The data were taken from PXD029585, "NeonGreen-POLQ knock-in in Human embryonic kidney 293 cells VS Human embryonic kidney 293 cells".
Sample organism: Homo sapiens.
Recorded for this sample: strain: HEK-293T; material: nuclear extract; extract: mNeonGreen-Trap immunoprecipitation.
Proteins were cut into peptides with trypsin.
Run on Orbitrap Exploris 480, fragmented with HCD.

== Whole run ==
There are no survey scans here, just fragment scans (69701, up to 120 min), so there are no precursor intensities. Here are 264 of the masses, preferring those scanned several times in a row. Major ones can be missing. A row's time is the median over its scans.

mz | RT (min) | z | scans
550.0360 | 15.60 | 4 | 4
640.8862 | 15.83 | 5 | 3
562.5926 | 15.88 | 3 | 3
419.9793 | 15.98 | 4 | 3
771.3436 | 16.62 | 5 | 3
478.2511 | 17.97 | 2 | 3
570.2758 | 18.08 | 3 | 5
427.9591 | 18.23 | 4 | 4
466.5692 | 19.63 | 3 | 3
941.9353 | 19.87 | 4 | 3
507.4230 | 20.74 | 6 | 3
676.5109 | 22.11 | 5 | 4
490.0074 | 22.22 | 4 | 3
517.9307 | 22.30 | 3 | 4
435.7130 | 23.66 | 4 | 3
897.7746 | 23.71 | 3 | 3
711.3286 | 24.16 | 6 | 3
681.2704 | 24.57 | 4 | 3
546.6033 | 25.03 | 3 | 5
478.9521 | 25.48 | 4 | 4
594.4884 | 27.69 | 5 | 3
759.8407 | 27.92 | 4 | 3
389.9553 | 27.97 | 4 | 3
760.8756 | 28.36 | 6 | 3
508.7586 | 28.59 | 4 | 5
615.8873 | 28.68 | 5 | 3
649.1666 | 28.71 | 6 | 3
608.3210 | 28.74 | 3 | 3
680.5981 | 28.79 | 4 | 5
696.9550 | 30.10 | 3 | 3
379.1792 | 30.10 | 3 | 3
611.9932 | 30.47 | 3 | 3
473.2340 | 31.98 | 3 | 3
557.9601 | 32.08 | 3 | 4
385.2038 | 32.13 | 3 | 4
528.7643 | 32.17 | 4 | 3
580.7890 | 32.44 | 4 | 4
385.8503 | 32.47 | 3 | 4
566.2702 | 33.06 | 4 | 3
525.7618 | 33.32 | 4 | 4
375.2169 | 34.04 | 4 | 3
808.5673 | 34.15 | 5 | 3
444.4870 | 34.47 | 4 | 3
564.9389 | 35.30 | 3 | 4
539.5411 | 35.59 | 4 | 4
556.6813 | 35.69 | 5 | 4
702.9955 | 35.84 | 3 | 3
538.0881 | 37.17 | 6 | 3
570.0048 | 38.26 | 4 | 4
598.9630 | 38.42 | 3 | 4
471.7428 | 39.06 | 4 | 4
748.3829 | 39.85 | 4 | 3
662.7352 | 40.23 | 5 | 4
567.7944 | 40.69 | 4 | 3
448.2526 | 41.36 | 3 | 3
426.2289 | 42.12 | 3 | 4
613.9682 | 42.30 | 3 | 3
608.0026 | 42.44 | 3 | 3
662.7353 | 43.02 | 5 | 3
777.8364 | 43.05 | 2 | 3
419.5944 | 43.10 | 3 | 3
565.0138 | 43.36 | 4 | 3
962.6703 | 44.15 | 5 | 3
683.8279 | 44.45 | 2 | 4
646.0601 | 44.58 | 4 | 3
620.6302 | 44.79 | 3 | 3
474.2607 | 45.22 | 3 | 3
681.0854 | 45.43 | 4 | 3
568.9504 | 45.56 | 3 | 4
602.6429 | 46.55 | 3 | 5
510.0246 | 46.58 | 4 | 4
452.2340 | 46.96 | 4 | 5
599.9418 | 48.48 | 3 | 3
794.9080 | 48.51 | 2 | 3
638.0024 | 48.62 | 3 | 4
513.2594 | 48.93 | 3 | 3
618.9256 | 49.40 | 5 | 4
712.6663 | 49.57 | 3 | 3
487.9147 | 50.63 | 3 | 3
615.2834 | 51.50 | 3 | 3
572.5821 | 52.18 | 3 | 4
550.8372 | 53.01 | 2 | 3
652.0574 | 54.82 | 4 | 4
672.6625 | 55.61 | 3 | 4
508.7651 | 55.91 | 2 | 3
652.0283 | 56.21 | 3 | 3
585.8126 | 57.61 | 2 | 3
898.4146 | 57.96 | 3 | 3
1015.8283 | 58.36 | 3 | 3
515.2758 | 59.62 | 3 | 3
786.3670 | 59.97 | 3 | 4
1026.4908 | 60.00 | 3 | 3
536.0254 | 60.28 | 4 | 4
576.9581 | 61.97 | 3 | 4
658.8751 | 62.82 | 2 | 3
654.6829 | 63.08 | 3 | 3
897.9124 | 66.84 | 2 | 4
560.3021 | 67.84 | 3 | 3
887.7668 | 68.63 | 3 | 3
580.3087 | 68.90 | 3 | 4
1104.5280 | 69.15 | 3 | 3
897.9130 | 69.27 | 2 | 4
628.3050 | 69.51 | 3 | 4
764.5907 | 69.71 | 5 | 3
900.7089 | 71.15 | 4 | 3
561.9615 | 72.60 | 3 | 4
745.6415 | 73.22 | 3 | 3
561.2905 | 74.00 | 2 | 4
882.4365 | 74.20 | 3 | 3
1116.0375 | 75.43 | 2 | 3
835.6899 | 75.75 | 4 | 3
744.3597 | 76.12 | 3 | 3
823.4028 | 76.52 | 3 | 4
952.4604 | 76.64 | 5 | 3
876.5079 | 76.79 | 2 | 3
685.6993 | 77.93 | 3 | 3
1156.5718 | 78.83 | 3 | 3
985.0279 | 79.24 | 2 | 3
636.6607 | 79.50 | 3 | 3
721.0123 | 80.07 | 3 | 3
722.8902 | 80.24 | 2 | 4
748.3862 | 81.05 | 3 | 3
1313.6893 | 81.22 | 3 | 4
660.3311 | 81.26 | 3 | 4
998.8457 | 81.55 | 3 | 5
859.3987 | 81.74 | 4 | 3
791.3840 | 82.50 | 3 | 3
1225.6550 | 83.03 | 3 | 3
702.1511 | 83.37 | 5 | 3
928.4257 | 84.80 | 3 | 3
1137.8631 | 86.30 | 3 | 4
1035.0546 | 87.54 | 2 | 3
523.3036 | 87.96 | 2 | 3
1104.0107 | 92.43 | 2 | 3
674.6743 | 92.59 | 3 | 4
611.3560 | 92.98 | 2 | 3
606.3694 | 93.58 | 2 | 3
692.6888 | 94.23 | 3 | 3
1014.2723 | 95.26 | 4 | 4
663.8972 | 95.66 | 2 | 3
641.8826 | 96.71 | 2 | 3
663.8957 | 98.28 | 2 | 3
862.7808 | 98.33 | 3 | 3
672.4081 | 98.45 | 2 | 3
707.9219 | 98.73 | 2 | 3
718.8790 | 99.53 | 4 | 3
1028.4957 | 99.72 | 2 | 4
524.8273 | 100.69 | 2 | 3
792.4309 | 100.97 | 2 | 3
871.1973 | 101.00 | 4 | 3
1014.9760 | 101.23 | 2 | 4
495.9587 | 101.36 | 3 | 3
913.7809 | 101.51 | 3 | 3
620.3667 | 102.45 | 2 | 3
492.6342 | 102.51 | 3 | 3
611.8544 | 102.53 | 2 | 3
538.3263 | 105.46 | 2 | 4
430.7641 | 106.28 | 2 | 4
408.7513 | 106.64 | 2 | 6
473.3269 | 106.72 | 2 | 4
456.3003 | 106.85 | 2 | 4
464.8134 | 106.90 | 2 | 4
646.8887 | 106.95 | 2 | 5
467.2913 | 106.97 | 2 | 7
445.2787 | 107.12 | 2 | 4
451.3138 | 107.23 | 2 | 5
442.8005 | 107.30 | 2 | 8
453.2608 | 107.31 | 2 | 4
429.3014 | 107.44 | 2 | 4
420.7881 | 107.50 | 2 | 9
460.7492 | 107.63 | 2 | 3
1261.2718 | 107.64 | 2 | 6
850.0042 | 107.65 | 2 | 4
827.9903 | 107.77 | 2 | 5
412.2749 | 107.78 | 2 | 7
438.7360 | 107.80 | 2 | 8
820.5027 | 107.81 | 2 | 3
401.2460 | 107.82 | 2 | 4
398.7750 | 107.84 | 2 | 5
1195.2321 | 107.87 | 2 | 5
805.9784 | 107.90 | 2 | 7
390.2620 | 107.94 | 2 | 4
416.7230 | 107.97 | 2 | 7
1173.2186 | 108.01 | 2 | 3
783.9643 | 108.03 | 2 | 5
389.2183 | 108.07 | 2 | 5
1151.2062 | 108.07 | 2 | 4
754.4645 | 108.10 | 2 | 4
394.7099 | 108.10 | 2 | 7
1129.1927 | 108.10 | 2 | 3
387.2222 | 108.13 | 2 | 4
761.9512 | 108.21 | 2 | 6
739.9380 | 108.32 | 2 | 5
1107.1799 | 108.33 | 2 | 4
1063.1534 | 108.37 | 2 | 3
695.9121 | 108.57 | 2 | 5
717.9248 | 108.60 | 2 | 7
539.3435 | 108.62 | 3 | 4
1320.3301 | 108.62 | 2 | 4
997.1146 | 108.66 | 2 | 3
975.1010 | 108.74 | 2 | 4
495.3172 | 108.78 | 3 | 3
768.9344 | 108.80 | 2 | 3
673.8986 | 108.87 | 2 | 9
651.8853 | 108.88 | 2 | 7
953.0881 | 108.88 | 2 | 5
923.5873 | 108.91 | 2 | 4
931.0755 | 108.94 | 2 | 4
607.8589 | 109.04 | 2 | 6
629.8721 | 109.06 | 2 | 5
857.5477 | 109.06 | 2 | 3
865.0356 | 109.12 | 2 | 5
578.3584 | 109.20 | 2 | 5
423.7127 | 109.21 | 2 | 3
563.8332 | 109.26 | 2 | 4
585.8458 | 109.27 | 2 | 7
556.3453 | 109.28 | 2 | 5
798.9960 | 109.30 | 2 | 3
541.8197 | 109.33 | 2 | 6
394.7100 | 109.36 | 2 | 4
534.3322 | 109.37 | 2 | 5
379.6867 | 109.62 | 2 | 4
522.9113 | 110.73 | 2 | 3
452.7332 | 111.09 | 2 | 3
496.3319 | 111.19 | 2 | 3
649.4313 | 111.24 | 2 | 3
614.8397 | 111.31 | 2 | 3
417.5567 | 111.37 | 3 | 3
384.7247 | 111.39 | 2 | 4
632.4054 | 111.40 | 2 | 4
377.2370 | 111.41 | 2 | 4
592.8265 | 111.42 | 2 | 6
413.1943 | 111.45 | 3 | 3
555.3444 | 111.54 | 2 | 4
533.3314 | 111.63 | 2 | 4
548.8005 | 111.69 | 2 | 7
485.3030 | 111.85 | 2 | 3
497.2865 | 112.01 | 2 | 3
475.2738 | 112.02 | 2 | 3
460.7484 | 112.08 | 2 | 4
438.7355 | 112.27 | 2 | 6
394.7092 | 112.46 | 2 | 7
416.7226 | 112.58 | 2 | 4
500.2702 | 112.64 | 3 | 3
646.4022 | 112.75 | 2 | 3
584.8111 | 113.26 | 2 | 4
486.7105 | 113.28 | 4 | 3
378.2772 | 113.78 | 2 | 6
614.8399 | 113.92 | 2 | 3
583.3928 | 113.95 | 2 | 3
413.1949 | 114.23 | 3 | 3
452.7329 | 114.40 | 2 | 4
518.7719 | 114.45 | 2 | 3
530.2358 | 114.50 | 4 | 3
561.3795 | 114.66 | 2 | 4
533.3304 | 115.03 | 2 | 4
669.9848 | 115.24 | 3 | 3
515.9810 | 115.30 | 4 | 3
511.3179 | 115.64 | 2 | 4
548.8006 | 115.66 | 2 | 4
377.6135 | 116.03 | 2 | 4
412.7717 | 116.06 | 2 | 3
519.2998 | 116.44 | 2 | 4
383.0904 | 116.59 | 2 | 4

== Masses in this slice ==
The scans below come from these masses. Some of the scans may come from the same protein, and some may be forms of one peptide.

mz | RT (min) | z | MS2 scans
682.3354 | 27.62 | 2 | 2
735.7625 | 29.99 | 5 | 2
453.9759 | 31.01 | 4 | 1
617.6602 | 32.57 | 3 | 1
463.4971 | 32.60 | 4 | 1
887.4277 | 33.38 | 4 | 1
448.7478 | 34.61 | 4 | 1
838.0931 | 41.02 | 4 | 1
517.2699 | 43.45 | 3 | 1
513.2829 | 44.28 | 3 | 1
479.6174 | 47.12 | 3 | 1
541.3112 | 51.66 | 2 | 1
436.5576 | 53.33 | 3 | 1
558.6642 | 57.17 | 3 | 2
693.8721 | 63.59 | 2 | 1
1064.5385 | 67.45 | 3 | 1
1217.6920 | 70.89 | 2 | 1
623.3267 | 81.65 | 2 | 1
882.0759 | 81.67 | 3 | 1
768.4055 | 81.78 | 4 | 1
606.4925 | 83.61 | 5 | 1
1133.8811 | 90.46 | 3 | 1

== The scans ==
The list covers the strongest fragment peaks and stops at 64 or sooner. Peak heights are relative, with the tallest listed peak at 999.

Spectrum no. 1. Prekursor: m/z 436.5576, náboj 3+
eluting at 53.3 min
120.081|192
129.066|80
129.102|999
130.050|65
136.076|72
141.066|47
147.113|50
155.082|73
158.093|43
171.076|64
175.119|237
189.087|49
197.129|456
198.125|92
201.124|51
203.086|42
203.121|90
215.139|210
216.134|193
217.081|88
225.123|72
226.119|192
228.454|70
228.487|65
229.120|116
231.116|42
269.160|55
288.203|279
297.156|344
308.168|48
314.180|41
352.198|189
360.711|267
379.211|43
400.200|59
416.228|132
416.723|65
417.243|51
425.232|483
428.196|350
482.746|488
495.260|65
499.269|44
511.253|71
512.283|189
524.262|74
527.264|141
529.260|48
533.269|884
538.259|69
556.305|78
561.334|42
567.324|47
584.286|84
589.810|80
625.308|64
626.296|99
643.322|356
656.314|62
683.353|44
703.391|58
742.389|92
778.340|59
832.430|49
Ions assigned: {"y8(2+)": 533.269, "y7(2+)": 482.746, "y6(2+)": 425.232, "y2": 288.203, "y5(2+)": 360.711, "y1": 175.119, "a2": 215.139, "imm F": 120.081, "y5-17(2+)": 352.198, "y6-18(2+)": 416.228, "int TD": 217.081, "y9(2+)": 589.810, "y8-18(2+)": 524.262, "b2-18": 225.123, "y6-17(2+)": 416.723, "y5-17": 703.391, "y3": 417.243, "int TD-28": 189.087, "y6-17": 832.430, "y1-17": 158.093}
Sequence: ELTDEFRELR 99%

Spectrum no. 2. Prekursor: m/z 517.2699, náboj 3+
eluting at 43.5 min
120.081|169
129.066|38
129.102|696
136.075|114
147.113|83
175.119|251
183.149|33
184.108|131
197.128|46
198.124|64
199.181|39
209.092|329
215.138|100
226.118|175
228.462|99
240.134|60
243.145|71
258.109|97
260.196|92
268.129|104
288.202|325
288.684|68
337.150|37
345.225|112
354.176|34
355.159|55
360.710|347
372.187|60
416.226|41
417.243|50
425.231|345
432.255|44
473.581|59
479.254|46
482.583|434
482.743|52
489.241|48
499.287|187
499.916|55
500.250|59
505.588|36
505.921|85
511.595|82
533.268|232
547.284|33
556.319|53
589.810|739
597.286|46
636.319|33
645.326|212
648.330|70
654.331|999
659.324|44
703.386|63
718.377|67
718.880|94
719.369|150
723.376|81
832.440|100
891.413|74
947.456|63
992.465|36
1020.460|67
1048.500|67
Compared with scan 1, this peptide measures about 242.14 Da heavier. Shared peaks include scan 1's y1, y2, y3, y5(2+), y6(2+), y7(2+), y8(2+) and y9(2+).
Ions assigned: {"y10(2+)": 654.331, "y9(2+)": 589.810, "y5(2+)": 360.710, "y6(2+)": 425.231, "y2": 288.202, "y1": 175.119, "y8(2+)": 533.268, "y10-18(2+)": 645.326, "b2-17": 226.118, "imm F": 120.081, "int LT": 215.138, "y11(2+) iso1": 718.880, "precursor-17(3+)": 511.595, "b2": 243.145, "y11(2+)": 718.377, "y8-17": 1048.500, "y7-17": 947.456, "y5-17": 703.386, "b3": 372.187, "b3-17": 355.159, "y4-17": 556.319, "y7(2+)": 482.743, "y3": 417.243, "y11(3+)": 479.254, "int LT-18": 197.128, "y6-18(2+)": 416.226, "b3-18": 354.176}
Sequence: NKELTDEFRELR 99%
Another precursor seems to contribute: HGKAPILIATDVASR [z=3] - y4 432.255, y5 547.284, y6 648.330, y7 719.369

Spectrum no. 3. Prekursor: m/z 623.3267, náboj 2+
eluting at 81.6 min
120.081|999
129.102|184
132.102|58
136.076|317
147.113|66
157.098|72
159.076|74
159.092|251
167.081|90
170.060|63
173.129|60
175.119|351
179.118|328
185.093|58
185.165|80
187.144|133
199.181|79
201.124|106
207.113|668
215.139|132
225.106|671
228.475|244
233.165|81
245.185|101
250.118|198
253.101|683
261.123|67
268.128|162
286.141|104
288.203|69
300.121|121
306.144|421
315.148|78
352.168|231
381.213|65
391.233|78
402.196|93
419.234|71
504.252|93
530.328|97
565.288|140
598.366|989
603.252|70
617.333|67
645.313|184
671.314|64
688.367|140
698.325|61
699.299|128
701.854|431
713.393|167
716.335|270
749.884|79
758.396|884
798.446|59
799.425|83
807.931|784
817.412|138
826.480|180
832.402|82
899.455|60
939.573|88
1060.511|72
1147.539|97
Ions assigned: {"b6": 716.335, "imm W": 159.092, "y8-18": 826.480, "b6-17": 699.299, "y2": 245.185, "y5": 530.328, "b2": 315.148, "b5": 603.252, "b6-18": 698.325, "y1": 132.102}
Sequence: WQSSNLPSTLL 75%; or anything else 25%

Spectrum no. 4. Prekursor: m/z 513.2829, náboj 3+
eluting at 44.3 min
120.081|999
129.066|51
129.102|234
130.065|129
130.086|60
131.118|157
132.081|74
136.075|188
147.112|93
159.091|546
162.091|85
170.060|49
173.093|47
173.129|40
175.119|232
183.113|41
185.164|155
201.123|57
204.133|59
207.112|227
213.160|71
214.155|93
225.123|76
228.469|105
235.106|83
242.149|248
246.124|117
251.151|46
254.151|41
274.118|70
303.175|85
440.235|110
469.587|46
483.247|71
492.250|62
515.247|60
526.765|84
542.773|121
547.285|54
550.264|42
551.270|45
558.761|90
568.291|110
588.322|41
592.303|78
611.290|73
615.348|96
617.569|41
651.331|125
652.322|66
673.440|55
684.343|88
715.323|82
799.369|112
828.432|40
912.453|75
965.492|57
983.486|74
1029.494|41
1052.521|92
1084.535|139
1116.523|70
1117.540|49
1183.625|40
Ions assigned: {"b2": 242.149, "y1-18": 129.102, "y10": 1084.535, "y10(2+)": 542.773, "y7": 799.369, "a2": 214.155, "y1": 147.112, "y6": 684.343, "y11(2+)": 592.303, "b2-17": 225.123, "y8": 912.453, "y9": 983.486, "y9-18(2+)": 483.247, "y9(2+)": 492.250, "y1-17": 130.086, "y2": 204.133, "y9-18": 965.492, "y5": 547.285, "y11": 1183.625}
Sequence: IQIVTALDHNTQGK 99%
Another precursor seems to contribute: FSWSSNLM[Oxidation]QHQR [z=3] - y1 175.119, b2 235.106, y2 303.175, y3 440.235, y4 568.291, y8 1029.494, y9 1116.523

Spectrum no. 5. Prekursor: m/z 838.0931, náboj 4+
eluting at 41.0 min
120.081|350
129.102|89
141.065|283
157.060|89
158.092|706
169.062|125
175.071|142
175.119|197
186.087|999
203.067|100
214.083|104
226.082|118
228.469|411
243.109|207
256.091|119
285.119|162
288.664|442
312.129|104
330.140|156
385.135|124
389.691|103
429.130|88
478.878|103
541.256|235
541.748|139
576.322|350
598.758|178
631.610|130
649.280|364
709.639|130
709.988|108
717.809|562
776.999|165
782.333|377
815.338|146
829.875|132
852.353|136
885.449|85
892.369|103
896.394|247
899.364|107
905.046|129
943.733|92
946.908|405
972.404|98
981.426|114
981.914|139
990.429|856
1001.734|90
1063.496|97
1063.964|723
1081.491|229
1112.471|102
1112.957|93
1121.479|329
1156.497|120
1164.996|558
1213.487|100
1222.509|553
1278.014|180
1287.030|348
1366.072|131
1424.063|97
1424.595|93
Ions assigned: {"b2": 186.087, "y18(2+)": 990.429, "y19(2+)": 1063.964, "a2": 158.092, "y13(2+)": 717.809, "y21(2+)": 1164.996, "y22(2+)": 1222.509, "y5(2+)": 288.664, "y17(2+)": 946.908, "y14(2+)": 782.333, "y12(2+)": 649.280, "imm F": 120.081, "y5": 576.322, "y23(2+)": 1287.030, "y20(2+)": 1121.479, "y16(2+)": 896.394, "y10": 1081.491, "b3": 243.109, "y1": 175.119, "y23-18(2+)": 1278.014, "y11(2+)": 598.758, "y21(3+)": 776.999, "b4": 330.140, "y22(3+)": 815.338, "int SS": 175.071, "y18-17(2+)": 981.914, "y15-18(2+)": 829.875, "y25(2+)": 1366.072, "y17(3+)": 631.610, "y19(3+)": 709.639, "b2-17": 169.062, "y21-17(2+)": 1156.497, "b3-17": 226.082, "y18-18(2+)": 981.426, "b4-18": 312.129, "y7(2+)": 389.691, "y13(3+)": 478.878, "y20-18(2+)": 1112.471, "int SD": 203.067, "y22-18(2+)": 1213.487, "y20-17(2+)": 1112.957, "int SS-18": 157.060}
Sequence: NAGSSSDGTEDSDFSTDLEHTDSSESDGTSRR 99%

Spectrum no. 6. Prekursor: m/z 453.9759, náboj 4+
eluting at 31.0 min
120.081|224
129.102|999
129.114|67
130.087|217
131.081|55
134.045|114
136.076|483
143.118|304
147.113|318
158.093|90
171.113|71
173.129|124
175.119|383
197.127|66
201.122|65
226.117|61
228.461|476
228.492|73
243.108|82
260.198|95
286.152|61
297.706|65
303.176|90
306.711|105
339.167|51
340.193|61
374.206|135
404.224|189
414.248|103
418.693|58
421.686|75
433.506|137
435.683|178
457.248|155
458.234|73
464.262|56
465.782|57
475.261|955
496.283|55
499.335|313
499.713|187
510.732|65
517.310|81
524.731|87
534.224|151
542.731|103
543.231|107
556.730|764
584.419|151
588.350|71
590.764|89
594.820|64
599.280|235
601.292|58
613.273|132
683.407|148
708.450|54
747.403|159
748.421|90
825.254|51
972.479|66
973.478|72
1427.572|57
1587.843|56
Ions assigned: {"y4": 475.261, "b10(2+)": 556.730, "imm Y": 136.076, "y1": 175.119, "y3": 404.224, "b9(2+)": 499.713, "b7(2+)": 435.683, "y4-18": 457.248, "b11(2+)": 613.273, "y1-17": 158.093, "y2": 303.176, "int AGN": 243.108, "y4-17": 458.234, "y5": 588.350, "imm R": 129.114, "y2-17": 286.152}
Sequence: M[Oxidation]EGHYVHAGNIIATQR 99%

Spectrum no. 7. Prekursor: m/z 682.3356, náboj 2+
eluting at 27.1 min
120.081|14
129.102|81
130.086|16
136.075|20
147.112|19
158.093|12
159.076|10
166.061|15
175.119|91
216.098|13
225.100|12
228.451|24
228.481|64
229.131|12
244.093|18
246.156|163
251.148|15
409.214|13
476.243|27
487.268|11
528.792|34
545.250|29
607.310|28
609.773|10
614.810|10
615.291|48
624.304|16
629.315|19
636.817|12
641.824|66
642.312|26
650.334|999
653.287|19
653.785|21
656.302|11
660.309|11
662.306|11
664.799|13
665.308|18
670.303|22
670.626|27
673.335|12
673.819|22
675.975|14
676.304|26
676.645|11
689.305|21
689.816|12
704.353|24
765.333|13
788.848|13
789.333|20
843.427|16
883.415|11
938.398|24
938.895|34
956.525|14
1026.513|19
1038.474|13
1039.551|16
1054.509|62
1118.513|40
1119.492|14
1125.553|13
Ions assigned: {"precursor-64(2+)": 650.334, "y2": 246.156, "y1": 175.119, "b9-64": 1054.509, "b9": 1118.513, "y4": 476.243, "y6": 704.353, "precursor-17(2+)": 673.819, "b2": 244.093, "y7-17": 843.427, "y8-17": 956.525, "a2": 216.098, "b10-64": 1125.553, "precursor-18(2+)": 673.335, "y1-17": 158.093, "y2-17": 229.131, "y8(2+)": 487.268, "b5": 660.309}
Sequence: NEM[Oxidation]LRVETEAR 99%

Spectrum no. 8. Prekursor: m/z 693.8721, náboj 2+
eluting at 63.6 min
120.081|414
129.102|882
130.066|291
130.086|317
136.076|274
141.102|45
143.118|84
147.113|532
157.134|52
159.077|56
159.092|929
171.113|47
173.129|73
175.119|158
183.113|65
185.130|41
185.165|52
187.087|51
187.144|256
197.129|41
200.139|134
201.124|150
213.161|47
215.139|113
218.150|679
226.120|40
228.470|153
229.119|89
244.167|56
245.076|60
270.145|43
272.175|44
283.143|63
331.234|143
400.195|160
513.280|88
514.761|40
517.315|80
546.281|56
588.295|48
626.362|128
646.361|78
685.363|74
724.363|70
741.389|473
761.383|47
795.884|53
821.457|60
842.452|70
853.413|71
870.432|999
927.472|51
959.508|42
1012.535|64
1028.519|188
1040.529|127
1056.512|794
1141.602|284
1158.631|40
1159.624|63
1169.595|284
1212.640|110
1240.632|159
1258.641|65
Ions assigned: {"b7": 870.432, "imm W": 159.092, "y1-18": 129.102, "b8": 1056.512, "y2": 218.150, "y1": 147.113, "b6": 741.389, "y1-17": 130.086, "a9": 1141.602, "b9": 1169.595, "a8": 1028.519, "b3": 400.195, "b10": 1240.632, "y2-17": 201.124, "y3": 331.234, "y2-18": 200.139, "b5": 626.362, "a10": 1212.640, "int DL": 229.119, "b4": 513.280, "y4": 517.315, "y5": 646.361, "precursor-17(2+)": 685.363, "b7-17": 853.413, "b6-17": 724.363, "int DE": 245.076, "int IA-28": 157.134, "y6": 761.383, "int IA": 185.130}
Sequence: RQDLIDEWIAK 99%

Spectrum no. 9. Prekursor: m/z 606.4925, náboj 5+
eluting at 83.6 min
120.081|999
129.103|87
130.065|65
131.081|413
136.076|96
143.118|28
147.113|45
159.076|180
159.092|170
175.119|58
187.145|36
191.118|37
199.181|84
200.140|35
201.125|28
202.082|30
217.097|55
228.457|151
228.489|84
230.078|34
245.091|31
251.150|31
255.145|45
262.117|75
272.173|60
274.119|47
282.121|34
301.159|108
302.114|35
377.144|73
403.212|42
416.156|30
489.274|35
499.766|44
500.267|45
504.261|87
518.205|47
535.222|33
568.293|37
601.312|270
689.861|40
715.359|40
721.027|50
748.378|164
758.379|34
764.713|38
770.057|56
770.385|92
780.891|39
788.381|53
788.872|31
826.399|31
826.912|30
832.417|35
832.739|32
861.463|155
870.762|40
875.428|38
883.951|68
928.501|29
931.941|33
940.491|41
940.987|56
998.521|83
Ions assigned: {"imm F": 120.081, "a2": 131.081, "y5": 601.312, "b2": 159.076, "imm W": 159.092, "y6": 748.378, "y7": 861.463, "y5(2+)": 301.159, "y19(3+) iso1": 770.385, "y4": 504.261, "y8": 998.521, "int FN": 262.117, "int FND": 377.144, "y14(2+)": 883.951, "y2": 272.173, "y1": 175.119, "y15(2+) iso1": 940.987, "y19(3+)": 770.057, "y18(3+)": 721.027, "int DW-28": 274.119, "y2-17": 255.145, "y8(2+) iso1": 500.267, "y8(2+)": 499.766, "y3": 403.212, "y15(2+)": 940.491, "y14-17(2+)": 875.428, "y9(2+)": 568.293, "int DW": 302.114, "int SGH": 282.121, "int ND": 230.078, "b5": 535.222, "int HL": 251.150, "y13(2+)": 826.912, "int NDW": 416.156, "int ND-28": 202.082}
Sequence: SAFNDWFSGHLNFQIEHHLFPTMPR 99%

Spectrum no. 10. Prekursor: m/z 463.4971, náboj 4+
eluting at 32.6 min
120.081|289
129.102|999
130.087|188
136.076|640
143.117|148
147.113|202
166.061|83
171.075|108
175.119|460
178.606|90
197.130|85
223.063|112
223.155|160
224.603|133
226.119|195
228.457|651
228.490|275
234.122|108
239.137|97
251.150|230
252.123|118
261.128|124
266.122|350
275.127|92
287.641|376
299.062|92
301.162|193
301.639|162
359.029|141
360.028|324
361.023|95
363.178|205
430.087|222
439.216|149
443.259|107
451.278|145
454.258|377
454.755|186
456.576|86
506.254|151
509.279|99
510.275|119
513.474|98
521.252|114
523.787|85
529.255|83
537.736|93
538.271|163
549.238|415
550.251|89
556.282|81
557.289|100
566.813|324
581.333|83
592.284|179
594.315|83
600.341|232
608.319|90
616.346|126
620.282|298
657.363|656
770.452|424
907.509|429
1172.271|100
Ions assigned: {"y6": 657.363, "y1": 175.119, "y8": 907.509, "y7": 770.452, "b5": 549.238, "y8(2+)": 454.258, "b5-18(2+)": 266.122, "y10(2+)": 566.813, "b6": 620.282, "y5": 600.341, "int PQH": 363.178, "b3": 301.162, "a6": 592.284, "b6-18(2+)": 301.639, "b4(2+)": 224.603, "y11(2+)": 616.346, "a5": 521.252, "y9-18(2+)": 509.279, "b5(2+)": 275.127, "b6-64": 556.282}
Sequence: RSGM[Oxidation]TAVPQHLGPSLQR 99%

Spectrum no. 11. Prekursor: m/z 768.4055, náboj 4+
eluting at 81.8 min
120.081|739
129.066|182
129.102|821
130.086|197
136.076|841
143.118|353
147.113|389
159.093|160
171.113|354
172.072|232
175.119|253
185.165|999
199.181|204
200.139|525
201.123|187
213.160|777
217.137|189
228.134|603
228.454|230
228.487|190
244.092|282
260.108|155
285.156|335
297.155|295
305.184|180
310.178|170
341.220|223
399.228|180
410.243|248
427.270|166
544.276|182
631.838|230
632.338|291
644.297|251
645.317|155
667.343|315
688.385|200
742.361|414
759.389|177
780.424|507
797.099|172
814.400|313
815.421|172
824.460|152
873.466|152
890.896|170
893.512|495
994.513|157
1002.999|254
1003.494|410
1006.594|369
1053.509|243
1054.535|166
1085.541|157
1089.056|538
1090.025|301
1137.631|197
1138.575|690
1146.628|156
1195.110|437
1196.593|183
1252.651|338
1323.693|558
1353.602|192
Ions assigned: {"imm Y": 136.076, "y1-18": 129.102, "imm F": 120.081, "y20(2+)": 1138.575, "y19(2+)": 1089.056, "y21(2+)": 1195.110, "y6": 742.361, "y17(2+) iso1": 1003.494, "y1": 147.113, "b2": 171.113, "a2": 143.118, "b3": 285.156, "y17(2+)": 1002.999, "y18(2+)": 1053.509, "int INI": 341.220, "y1-17": 130.086, "y11": 1353.602, "y20(3+)": 759.389, "y2": 310.178, "y5": 645.317}
Sequence: LGNGINIIVATPGRLLDHMQNTPGFMYK 90%

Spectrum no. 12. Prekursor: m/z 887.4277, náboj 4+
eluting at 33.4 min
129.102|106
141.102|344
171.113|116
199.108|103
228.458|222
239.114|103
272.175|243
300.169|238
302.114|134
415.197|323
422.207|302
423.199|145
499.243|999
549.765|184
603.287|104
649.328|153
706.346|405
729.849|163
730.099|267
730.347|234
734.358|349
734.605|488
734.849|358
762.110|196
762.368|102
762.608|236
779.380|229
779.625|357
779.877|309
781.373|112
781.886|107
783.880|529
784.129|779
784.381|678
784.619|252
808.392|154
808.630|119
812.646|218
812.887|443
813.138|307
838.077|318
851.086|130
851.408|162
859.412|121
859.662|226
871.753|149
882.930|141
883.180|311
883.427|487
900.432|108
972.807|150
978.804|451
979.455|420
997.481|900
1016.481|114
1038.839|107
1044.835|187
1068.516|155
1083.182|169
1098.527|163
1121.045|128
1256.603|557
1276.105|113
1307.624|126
Ions assigned: {"y11(2+)": 499.243, "y11": 997.481, "y34(4+) iso1": 784.129, "y34(4+) iso2": 784.381, "y28(2+)": 1256.603, "y34(4+)": 783.880, "precursor-17(4+) iso1": 883.427, "y32(3+)": 978.804, "y8": 706.346, "b3": 415.197, "y28(3+)": 838.077, "precursor-17(4+)": 883.180, "y9(2+)": 422.207, "a2": 272.175, "b2": 300.169, "b7-18": 779.380, "y34(3+)": 1044.835, "y12(2+)": 549.765, "y35(3+)": 1083.182, "y12": 1098.527, "y7": 649.328, "y29(3+)": 871.753, "int TPSH": 423.199, "precursor-18(4+)": 882.930, "int WD": 302.114, "b23(2+)": 1121.045, "int PT-28": 171.113, "y17(2+)": 781.373, "y10": 900.432, "int HT": 239.114, "int PT": 199.108}
Sequence: IWDPTPSHTPAGAATPGRGDTPGHATPGHGGATSSAR 90%

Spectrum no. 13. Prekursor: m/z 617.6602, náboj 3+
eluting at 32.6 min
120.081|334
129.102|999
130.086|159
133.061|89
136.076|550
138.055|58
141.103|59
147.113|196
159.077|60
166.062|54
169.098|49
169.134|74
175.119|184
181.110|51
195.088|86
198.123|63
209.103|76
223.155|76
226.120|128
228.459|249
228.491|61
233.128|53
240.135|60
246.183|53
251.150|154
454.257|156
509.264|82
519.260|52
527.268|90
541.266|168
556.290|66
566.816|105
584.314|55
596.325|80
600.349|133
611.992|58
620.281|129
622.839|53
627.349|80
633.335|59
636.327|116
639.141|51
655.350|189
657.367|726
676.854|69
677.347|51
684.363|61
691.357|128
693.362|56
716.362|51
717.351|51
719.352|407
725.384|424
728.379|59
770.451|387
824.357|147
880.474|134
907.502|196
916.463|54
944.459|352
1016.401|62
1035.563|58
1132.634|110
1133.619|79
Same neutral mass as scan 10, in a different charge state and at about the same time. The peaks in common include that scan's b6, y1, y5, y6, y7, y8, y8(2+) and y10(2+).
Ions assigned: {"y6": 657.367, "b7": 719.352, "y7": 770.451, "b9": 944.459, "y8": 907.502, "b7-64": 655.350, "y1": 175.119, "b10(2+)": 541.266, "y8(2+)": 454.257, "y5": 600.349, "b6": 620.281, "a7": 691.357, "y10": 1132.634, "y10(2+)": 566.816, "precursor-64(3+)": 596.325, "y9": 1035.563, "precursor-17(3+)": 611.992, "a9": 916.463}
Sequence: RSGM[Oxidation]TAVPQHLGPSLQR 99%

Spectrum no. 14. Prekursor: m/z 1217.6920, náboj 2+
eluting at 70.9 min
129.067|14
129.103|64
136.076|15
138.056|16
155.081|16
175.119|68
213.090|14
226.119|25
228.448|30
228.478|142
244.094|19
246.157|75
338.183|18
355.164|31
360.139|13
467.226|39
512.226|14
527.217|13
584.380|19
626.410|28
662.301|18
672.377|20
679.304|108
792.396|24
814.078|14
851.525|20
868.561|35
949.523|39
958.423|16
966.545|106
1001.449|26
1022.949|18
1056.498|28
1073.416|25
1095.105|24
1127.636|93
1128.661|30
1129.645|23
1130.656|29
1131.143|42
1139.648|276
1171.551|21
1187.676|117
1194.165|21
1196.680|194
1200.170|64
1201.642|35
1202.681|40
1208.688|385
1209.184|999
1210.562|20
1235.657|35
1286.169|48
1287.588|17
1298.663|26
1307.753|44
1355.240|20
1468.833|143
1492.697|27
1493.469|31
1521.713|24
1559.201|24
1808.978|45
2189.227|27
Ions assigned: {"precursor-17(2+)": 1209.184, "precursor-18(2+)": 1208.688, "y21(2+)": 1139.648, "y14": 1468.833, "b8": 966.545, "y11": 1127.636, "y2": 246.157, "y1": 175.119, "y17": 1808.978, "b11": 1307.753, "y21-17(2+)": 1131.143, "b8-17": 949.523, "b21(2+)": 1130.656, "b5": 626.410, "b20": 2189.227, "int PQ": 226.119, "b20(2+)": 1095.105, "y6": 672.377, "b7": 851.525, "int QD": 244.094}
Sequence: RLLSRPQDVLEGVVLSPSLEAR 90%

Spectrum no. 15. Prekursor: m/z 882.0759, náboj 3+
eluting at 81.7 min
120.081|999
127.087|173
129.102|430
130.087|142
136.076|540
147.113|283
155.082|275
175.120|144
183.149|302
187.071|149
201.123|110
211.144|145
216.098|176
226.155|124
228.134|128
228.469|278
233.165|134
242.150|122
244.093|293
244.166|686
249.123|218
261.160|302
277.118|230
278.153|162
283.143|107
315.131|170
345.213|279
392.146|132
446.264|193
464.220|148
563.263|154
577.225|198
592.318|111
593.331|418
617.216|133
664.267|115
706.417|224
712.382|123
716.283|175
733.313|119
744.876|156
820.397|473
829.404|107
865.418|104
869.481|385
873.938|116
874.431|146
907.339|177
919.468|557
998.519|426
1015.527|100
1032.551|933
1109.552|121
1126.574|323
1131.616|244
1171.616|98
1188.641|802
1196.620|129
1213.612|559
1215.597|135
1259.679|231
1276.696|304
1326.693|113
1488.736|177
Ions assigned: none made
Sequence: none found

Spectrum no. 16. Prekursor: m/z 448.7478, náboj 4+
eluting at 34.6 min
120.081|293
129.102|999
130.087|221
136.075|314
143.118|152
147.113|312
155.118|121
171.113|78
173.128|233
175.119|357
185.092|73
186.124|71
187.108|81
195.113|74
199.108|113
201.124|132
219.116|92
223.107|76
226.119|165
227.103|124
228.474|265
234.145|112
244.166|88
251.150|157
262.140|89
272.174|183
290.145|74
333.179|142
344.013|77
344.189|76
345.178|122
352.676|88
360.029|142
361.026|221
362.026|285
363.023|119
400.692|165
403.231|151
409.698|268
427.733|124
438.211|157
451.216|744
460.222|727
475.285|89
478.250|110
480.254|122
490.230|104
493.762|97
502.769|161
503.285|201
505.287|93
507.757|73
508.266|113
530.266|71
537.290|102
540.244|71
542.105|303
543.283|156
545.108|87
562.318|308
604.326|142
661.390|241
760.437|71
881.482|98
Ions assigned: {"y1-18": 129.102, "b8-18(2+)": 451.216, "b8(2+)": 460.222, "y1": 147.113, "y5": 562.318, "b7(2+)": 409.698, "y6": 661.390, "y1-17": 130.087, "b7-18(2+)": 400.692, "b2": 251.150, "y3-17": 345.178, "b4": 480.254, "y2": 234.145, "y4": 475.285, "b6(2+)": 352.676, "y3-18": 344.189, "b9-18(2+)": 507.757}
Sequence: HLQTHSNTIVVSLQSK 99%

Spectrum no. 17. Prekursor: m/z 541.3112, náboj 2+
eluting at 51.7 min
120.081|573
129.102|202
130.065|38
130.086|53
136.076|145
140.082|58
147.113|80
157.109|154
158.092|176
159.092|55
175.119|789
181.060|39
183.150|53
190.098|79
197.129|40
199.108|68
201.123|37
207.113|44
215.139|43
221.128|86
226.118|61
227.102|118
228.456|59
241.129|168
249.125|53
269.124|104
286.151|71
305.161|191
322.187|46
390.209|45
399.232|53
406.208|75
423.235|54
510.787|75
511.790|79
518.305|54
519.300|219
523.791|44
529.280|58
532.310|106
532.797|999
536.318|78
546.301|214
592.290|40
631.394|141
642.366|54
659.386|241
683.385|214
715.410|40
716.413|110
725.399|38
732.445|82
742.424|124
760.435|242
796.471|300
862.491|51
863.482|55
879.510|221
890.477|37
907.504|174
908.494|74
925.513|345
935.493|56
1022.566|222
Ions assigned: {"precursor-17(2+)": 532.797, "y1": 175.119, "imm F": 120.081, "y7": 925.513, "y6": 796.471, "b6": 760.435, "b5": 659.386, "a7": 879.510, "y5": 683.385, "b4": 546.301, "y2-17": 305.161, "y1-17": 158.092, "b7": 907.504, "y1-18": 157.109, "a5": 631.394, "b6-18": 742.424, "precursor-18(2+)": 532.310, "b2-17": 269.124, "int TF-28": 221.128, "a6": 732.445, "y4": 536.318, "y3-17": 406.208, "y7-17": 908.494, "b2": 286.151, "b4-17": 529.280, "b5-17": 642.366, "y3": 423.235, "y4-18": 518.305, "int TF": 249.125, "b3": 399.232, "y2": 322.187, "int IT": 215.139, "int IT-18": 197.129, "b7-17": 890.477}
Sequence: REIFITFR 99%

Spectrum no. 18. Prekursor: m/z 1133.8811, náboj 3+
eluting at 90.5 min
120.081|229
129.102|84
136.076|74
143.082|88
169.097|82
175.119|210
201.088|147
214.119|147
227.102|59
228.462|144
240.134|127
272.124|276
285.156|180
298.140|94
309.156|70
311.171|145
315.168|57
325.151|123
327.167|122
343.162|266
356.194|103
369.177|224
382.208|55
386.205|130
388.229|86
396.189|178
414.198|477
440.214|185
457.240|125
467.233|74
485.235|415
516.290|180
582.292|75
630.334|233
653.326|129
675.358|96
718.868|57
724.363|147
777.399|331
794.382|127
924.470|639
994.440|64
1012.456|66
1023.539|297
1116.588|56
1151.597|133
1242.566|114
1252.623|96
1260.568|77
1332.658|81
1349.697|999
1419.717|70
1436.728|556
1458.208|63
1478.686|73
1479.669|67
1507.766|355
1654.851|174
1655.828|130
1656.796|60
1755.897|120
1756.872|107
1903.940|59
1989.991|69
Ions assigned: none made
Sequence: unassigned

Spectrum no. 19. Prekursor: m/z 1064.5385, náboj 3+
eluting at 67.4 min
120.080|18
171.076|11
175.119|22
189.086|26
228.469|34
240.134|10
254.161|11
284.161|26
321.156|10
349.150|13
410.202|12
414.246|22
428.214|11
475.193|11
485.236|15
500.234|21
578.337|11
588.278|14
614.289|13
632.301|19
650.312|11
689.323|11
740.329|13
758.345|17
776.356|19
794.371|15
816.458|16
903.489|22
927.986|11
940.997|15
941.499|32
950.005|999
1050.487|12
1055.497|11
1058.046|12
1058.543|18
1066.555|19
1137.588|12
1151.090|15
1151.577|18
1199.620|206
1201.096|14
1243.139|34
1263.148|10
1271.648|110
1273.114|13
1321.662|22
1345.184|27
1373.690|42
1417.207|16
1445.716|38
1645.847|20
Ions assigned: {"y18(2+)": 950.005, "y23(2+)": 1199.620, "y25(2+)": 1271.648, "y27(2+)": 1373.690, "y29(2+)": 1445.716, "y24(2+)": 1243.139, "y18-17(2+)": 941.499, "y26(2+)": 1345.184, "b2": 189.086, "b3-18": 284.161, "y1": 175.119, "y13": 1321.662, "y4": 414.246, "y9": 903.489, "int PSVTD": 500.234, "y16": 1645.847, "b7-18": 632.301, "y10": 1066.555, "b9-18": 776.356, "precursor-18(3+)": 1058.543, "imm F": 120.080, "y28(2+)": 1417.207, "y8": 816.458, "y18-18(2+)": 940.997, "b6-18": 485.236, "y22(2+)": 1151.090, "b9": 794.371, "int GSGF": 349.150, "y11": 1137.588, "y20(2+)": 1058.046, "b5-18": 428.214, "b7": 650.312, "b8-18": 689.323, "b2-18": 171.076, "int PRPLN": 578.337, "int PR": 254.161, "y25-17(2+)": 1263.148, "int PAA": 240.134}
Sequence: TSLGSGFGSPSVTDPRPLNPSAYSSTTLPAAR 99%

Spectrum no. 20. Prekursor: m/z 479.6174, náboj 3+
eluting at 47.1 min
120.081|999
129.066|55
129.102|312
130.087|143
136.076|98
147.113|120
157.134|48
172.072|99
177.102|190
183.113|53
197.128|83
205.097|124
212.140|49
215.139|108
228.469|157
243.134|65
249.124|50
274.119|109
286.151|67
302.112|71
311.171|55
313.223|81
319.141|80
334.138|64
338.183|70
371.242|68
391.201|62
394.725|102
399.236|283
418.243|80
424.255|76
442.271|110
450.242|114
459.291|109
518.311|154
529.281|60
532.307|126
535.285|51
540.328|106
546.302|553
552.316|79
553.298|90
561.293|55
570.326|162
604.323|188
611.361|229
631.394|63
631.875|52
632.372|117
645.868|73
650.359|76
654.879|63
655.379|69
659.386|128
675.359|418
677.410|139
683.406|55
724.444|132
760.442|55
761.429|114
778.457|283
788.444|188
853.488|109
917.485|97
Relative to scan 17, the neutral mass is about 355.22 Da heavier. Recurring here: that scan's b2, b3, b4, b5 and b6. Shifted by that mass: that scan's y2 to 677.410 (y5 here), y3 to 778.457 (y6 here).
Ions assigned: {"imm F": 120.081, "b4": 546.302, "y1-18": 129.102, "b3": 399.236, "y6": 778.457, "a4": 518.311, "y1-17": 130.087, "y5": 677.410, "b5": 659.386, "b8(2+)": 532.307, "y1": 147.113, "y6-17": 761.429, "b10(2+)": 645.868, "a3": 371.242, "b2": 286.151, "a5": 631.394, "b4-17": 529.281, "b6": 760.442}
Sequence: REIFITFRVQK 99%
Another precursor seems to contribute: KALEQLNGFELAGRPM[Oxidation]K [z=4] - b3 313.223, y3 391.201, b5 570.326, y5 604.323, y6 675.359, b6 683.406, y7 788.444, y8 917.485

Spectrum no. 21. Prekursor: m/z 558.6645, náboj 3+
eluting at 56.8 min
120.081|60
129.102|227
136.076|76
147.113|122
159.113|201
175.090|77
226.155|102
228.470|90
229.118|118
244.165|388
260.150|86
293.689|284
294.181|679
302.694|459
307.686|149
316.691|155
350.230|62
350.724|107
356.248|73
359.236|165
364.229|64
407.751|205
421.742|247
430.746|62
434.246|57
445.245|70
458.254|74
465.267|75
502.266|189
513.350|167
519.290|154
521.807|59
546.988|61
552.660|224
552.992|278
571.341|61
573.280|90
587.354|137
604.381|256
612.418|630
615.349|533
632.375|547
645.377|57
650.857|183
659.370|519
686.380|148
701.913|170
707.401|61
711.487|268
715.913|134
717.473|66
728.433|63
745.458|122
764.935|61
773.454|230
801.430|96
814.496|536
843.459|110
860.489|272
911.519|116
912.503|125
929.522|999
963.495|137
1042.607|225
Ions assigned: {"b7": 814.496, "y5-18": 615.349, "y2": 244.165, "precursor-17(3+)": 552.992, "y7": 860.489, "y7-18(2+)": 421.742, "y1-18": 129.102, "precursor-18(3+)": 552.660, "b7(2+)": 407.751, "b12(2+)": 715.913, "y1": 147.113, "y7-17": 843.459, "y2-18": 226.155, "y7(2+)": 430.746, "imm F": 120.081}
Sequence: LFQRVIGINELFPK 90%

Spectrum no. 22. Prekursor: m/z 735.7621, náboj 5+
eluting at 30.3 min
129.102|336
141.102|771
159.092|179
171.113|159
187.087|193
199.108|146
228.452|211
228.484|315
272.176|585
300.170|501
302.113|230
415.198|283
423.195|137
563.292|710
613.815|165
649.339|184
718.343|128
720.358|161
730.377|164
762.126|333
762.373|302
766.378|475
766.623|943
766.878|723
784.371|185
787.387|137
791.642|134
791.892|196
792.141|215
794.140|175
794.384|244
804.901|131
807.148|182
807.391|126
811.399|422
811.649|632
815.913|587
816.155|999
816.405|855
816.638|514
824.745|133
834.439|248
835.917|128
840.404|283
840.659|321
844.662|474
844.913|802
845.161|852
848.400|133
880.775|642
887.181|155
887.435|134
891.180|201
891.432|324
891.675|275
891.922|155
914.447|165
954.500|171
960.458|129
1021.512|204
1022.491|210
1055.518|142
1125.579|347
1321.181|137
Against scan 12, the neutral mass is about 128.09 Da heavier. Recurring here: scan 12's b2 and b3. Shifted by that mass, divided by the ion's charge: that scan's y8 to 834.439 (y9 here), y11 to 1125.579 (y12 here), y11(2+) to 563.292 (y12(2+) here), y12(2+) to 613.815 (y13(2+) here), y28(3+) to 880.775 (y29(3+) here).
Ions assigned: {"y12(2+)": 563.292, "y29(3+)": 880.775, "a2": 272.176, "b2": 300.170, "y12": 1125.579, "y1-18": 129.102, "b3": 415.198, "y9": 834.439, "y33(3+)": 1021.512, "b16-18(2+)": 791.892, "y14(2+)": 649.339, "imm W": 159.092, "y30(3+)": 914.447, "y13(2+)": 613.815, "y27(3+)": 824.745}
Sequence: IWDPTPSHTPAGAATPGRGDTPGHATPGHGGATSSARK 90%

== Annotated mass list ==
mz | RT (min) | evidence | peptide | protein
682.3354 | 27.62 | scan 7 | NEM[Oxidation]LRVETEAR | ATAD3B
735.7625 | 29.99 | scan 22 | IWDPTPSHTPAGAATPGRGDTPGHATPGHGGATSSARK | SF3B1
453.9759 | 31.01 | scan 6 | M[Oxidation]EGHYVHAGNIIATQR | MRPL27
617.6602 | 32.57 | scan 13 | RSGM[Oxidation]TAVPQHLGPSLQR | PKP4
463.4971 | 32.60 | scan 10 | RSGM[Oxidation]TAVPQHLGPSLQR | PKP4
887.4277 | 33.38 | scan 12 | IWDPTPSHTPAGAATPGRGDTPGHATPGHGGATSSAR | SF3B1
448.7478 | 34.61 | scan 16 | HLQTHSNTIVVSLQSK | STX5
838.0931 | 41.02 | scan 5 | NAGSSSDGTEDSDFSTDLEHTDSSESDGTSRR | KAT7
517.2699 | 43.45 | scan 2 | NKELTDEFRELR | FADS1
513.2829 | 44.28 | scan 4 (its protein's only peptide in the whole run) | IQIVTALDHNTQGK | NR2C1 (rests on one peptide)
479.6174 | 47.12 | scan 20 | REIFITFRVQK | DNAJA3
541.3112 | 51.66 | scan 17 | REIFITFR | DNAJA3
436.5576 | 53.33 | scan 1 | ELTDEFRELR | FADS1
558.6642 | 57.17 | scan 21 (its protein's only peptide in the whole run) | LFQRVIGINELFPK | FAM135A (rests on one peptide)
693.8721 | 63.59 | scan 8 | RQDLIDEWIAK | KAT7
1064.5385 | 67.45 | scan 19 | TSLGSGFGSPSVTDPRPLNPSAYSSTTLPAAR | PKP4
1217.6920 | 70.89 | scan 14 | RLLSRPQDVLEGVVLSPSLEAR | ATAD3B (or a close relative)
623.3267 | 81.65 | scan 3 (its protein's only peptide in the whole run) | WQSSNLPSTLL (uncertain) | ZBTB5, if the peptide is right (rests on one peptide)
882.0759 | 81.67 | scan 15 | unknown | -
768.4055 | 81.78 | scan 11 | LGNGINIIVATPGRLLDHMQNTPGFMYK | DDX18
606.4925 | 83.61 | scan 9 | SAFNDWFSGHLNFQIEHHLFPTMPR | FADS1
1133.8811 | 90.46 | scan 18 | unknown | -

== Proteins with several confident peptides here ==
- Scans 1, 2 and 9: 3 peptides of Acyl-CoA (8-3)-desaturase (FADS1, O60427). These scans cover residues 105-116 and 369-393 of its 444 residues.
- Scans 5 and 8: 2 peptides of Histone acetyltransferase KAT7 (KAT7, O95251). These scans cover residues 7-38 and 577-587 of its 611 residues.
- Scans 7 and 14: 2 peptides of ATPase family AAA domain-containing protein 3B (ATAD3B, Q5T9A4). These scans cover residues 184-194 and 306-327 of its 648 residues. 1 of the peptides could also come from a close relative.
- Scans 10, 13 and 19: 2 peptides of Plakophilin-4 (PKP4, Q99569). These scans cover residues 239-270 and 340-356 of its 1192 residues.
- Scans 12 and 22: 2 peptides of Splicing factor 3B subunit 1 (SF3B1, O75533). These scans cover residues 253-290 of its 1304 residues.
- Scans 17 and 20: 2 peptides of DnaJ homolog subfamily A member 3, mitochondrial (DNAJA3, Q96EY1). These scans cover residues 325-335 of its 480 residues.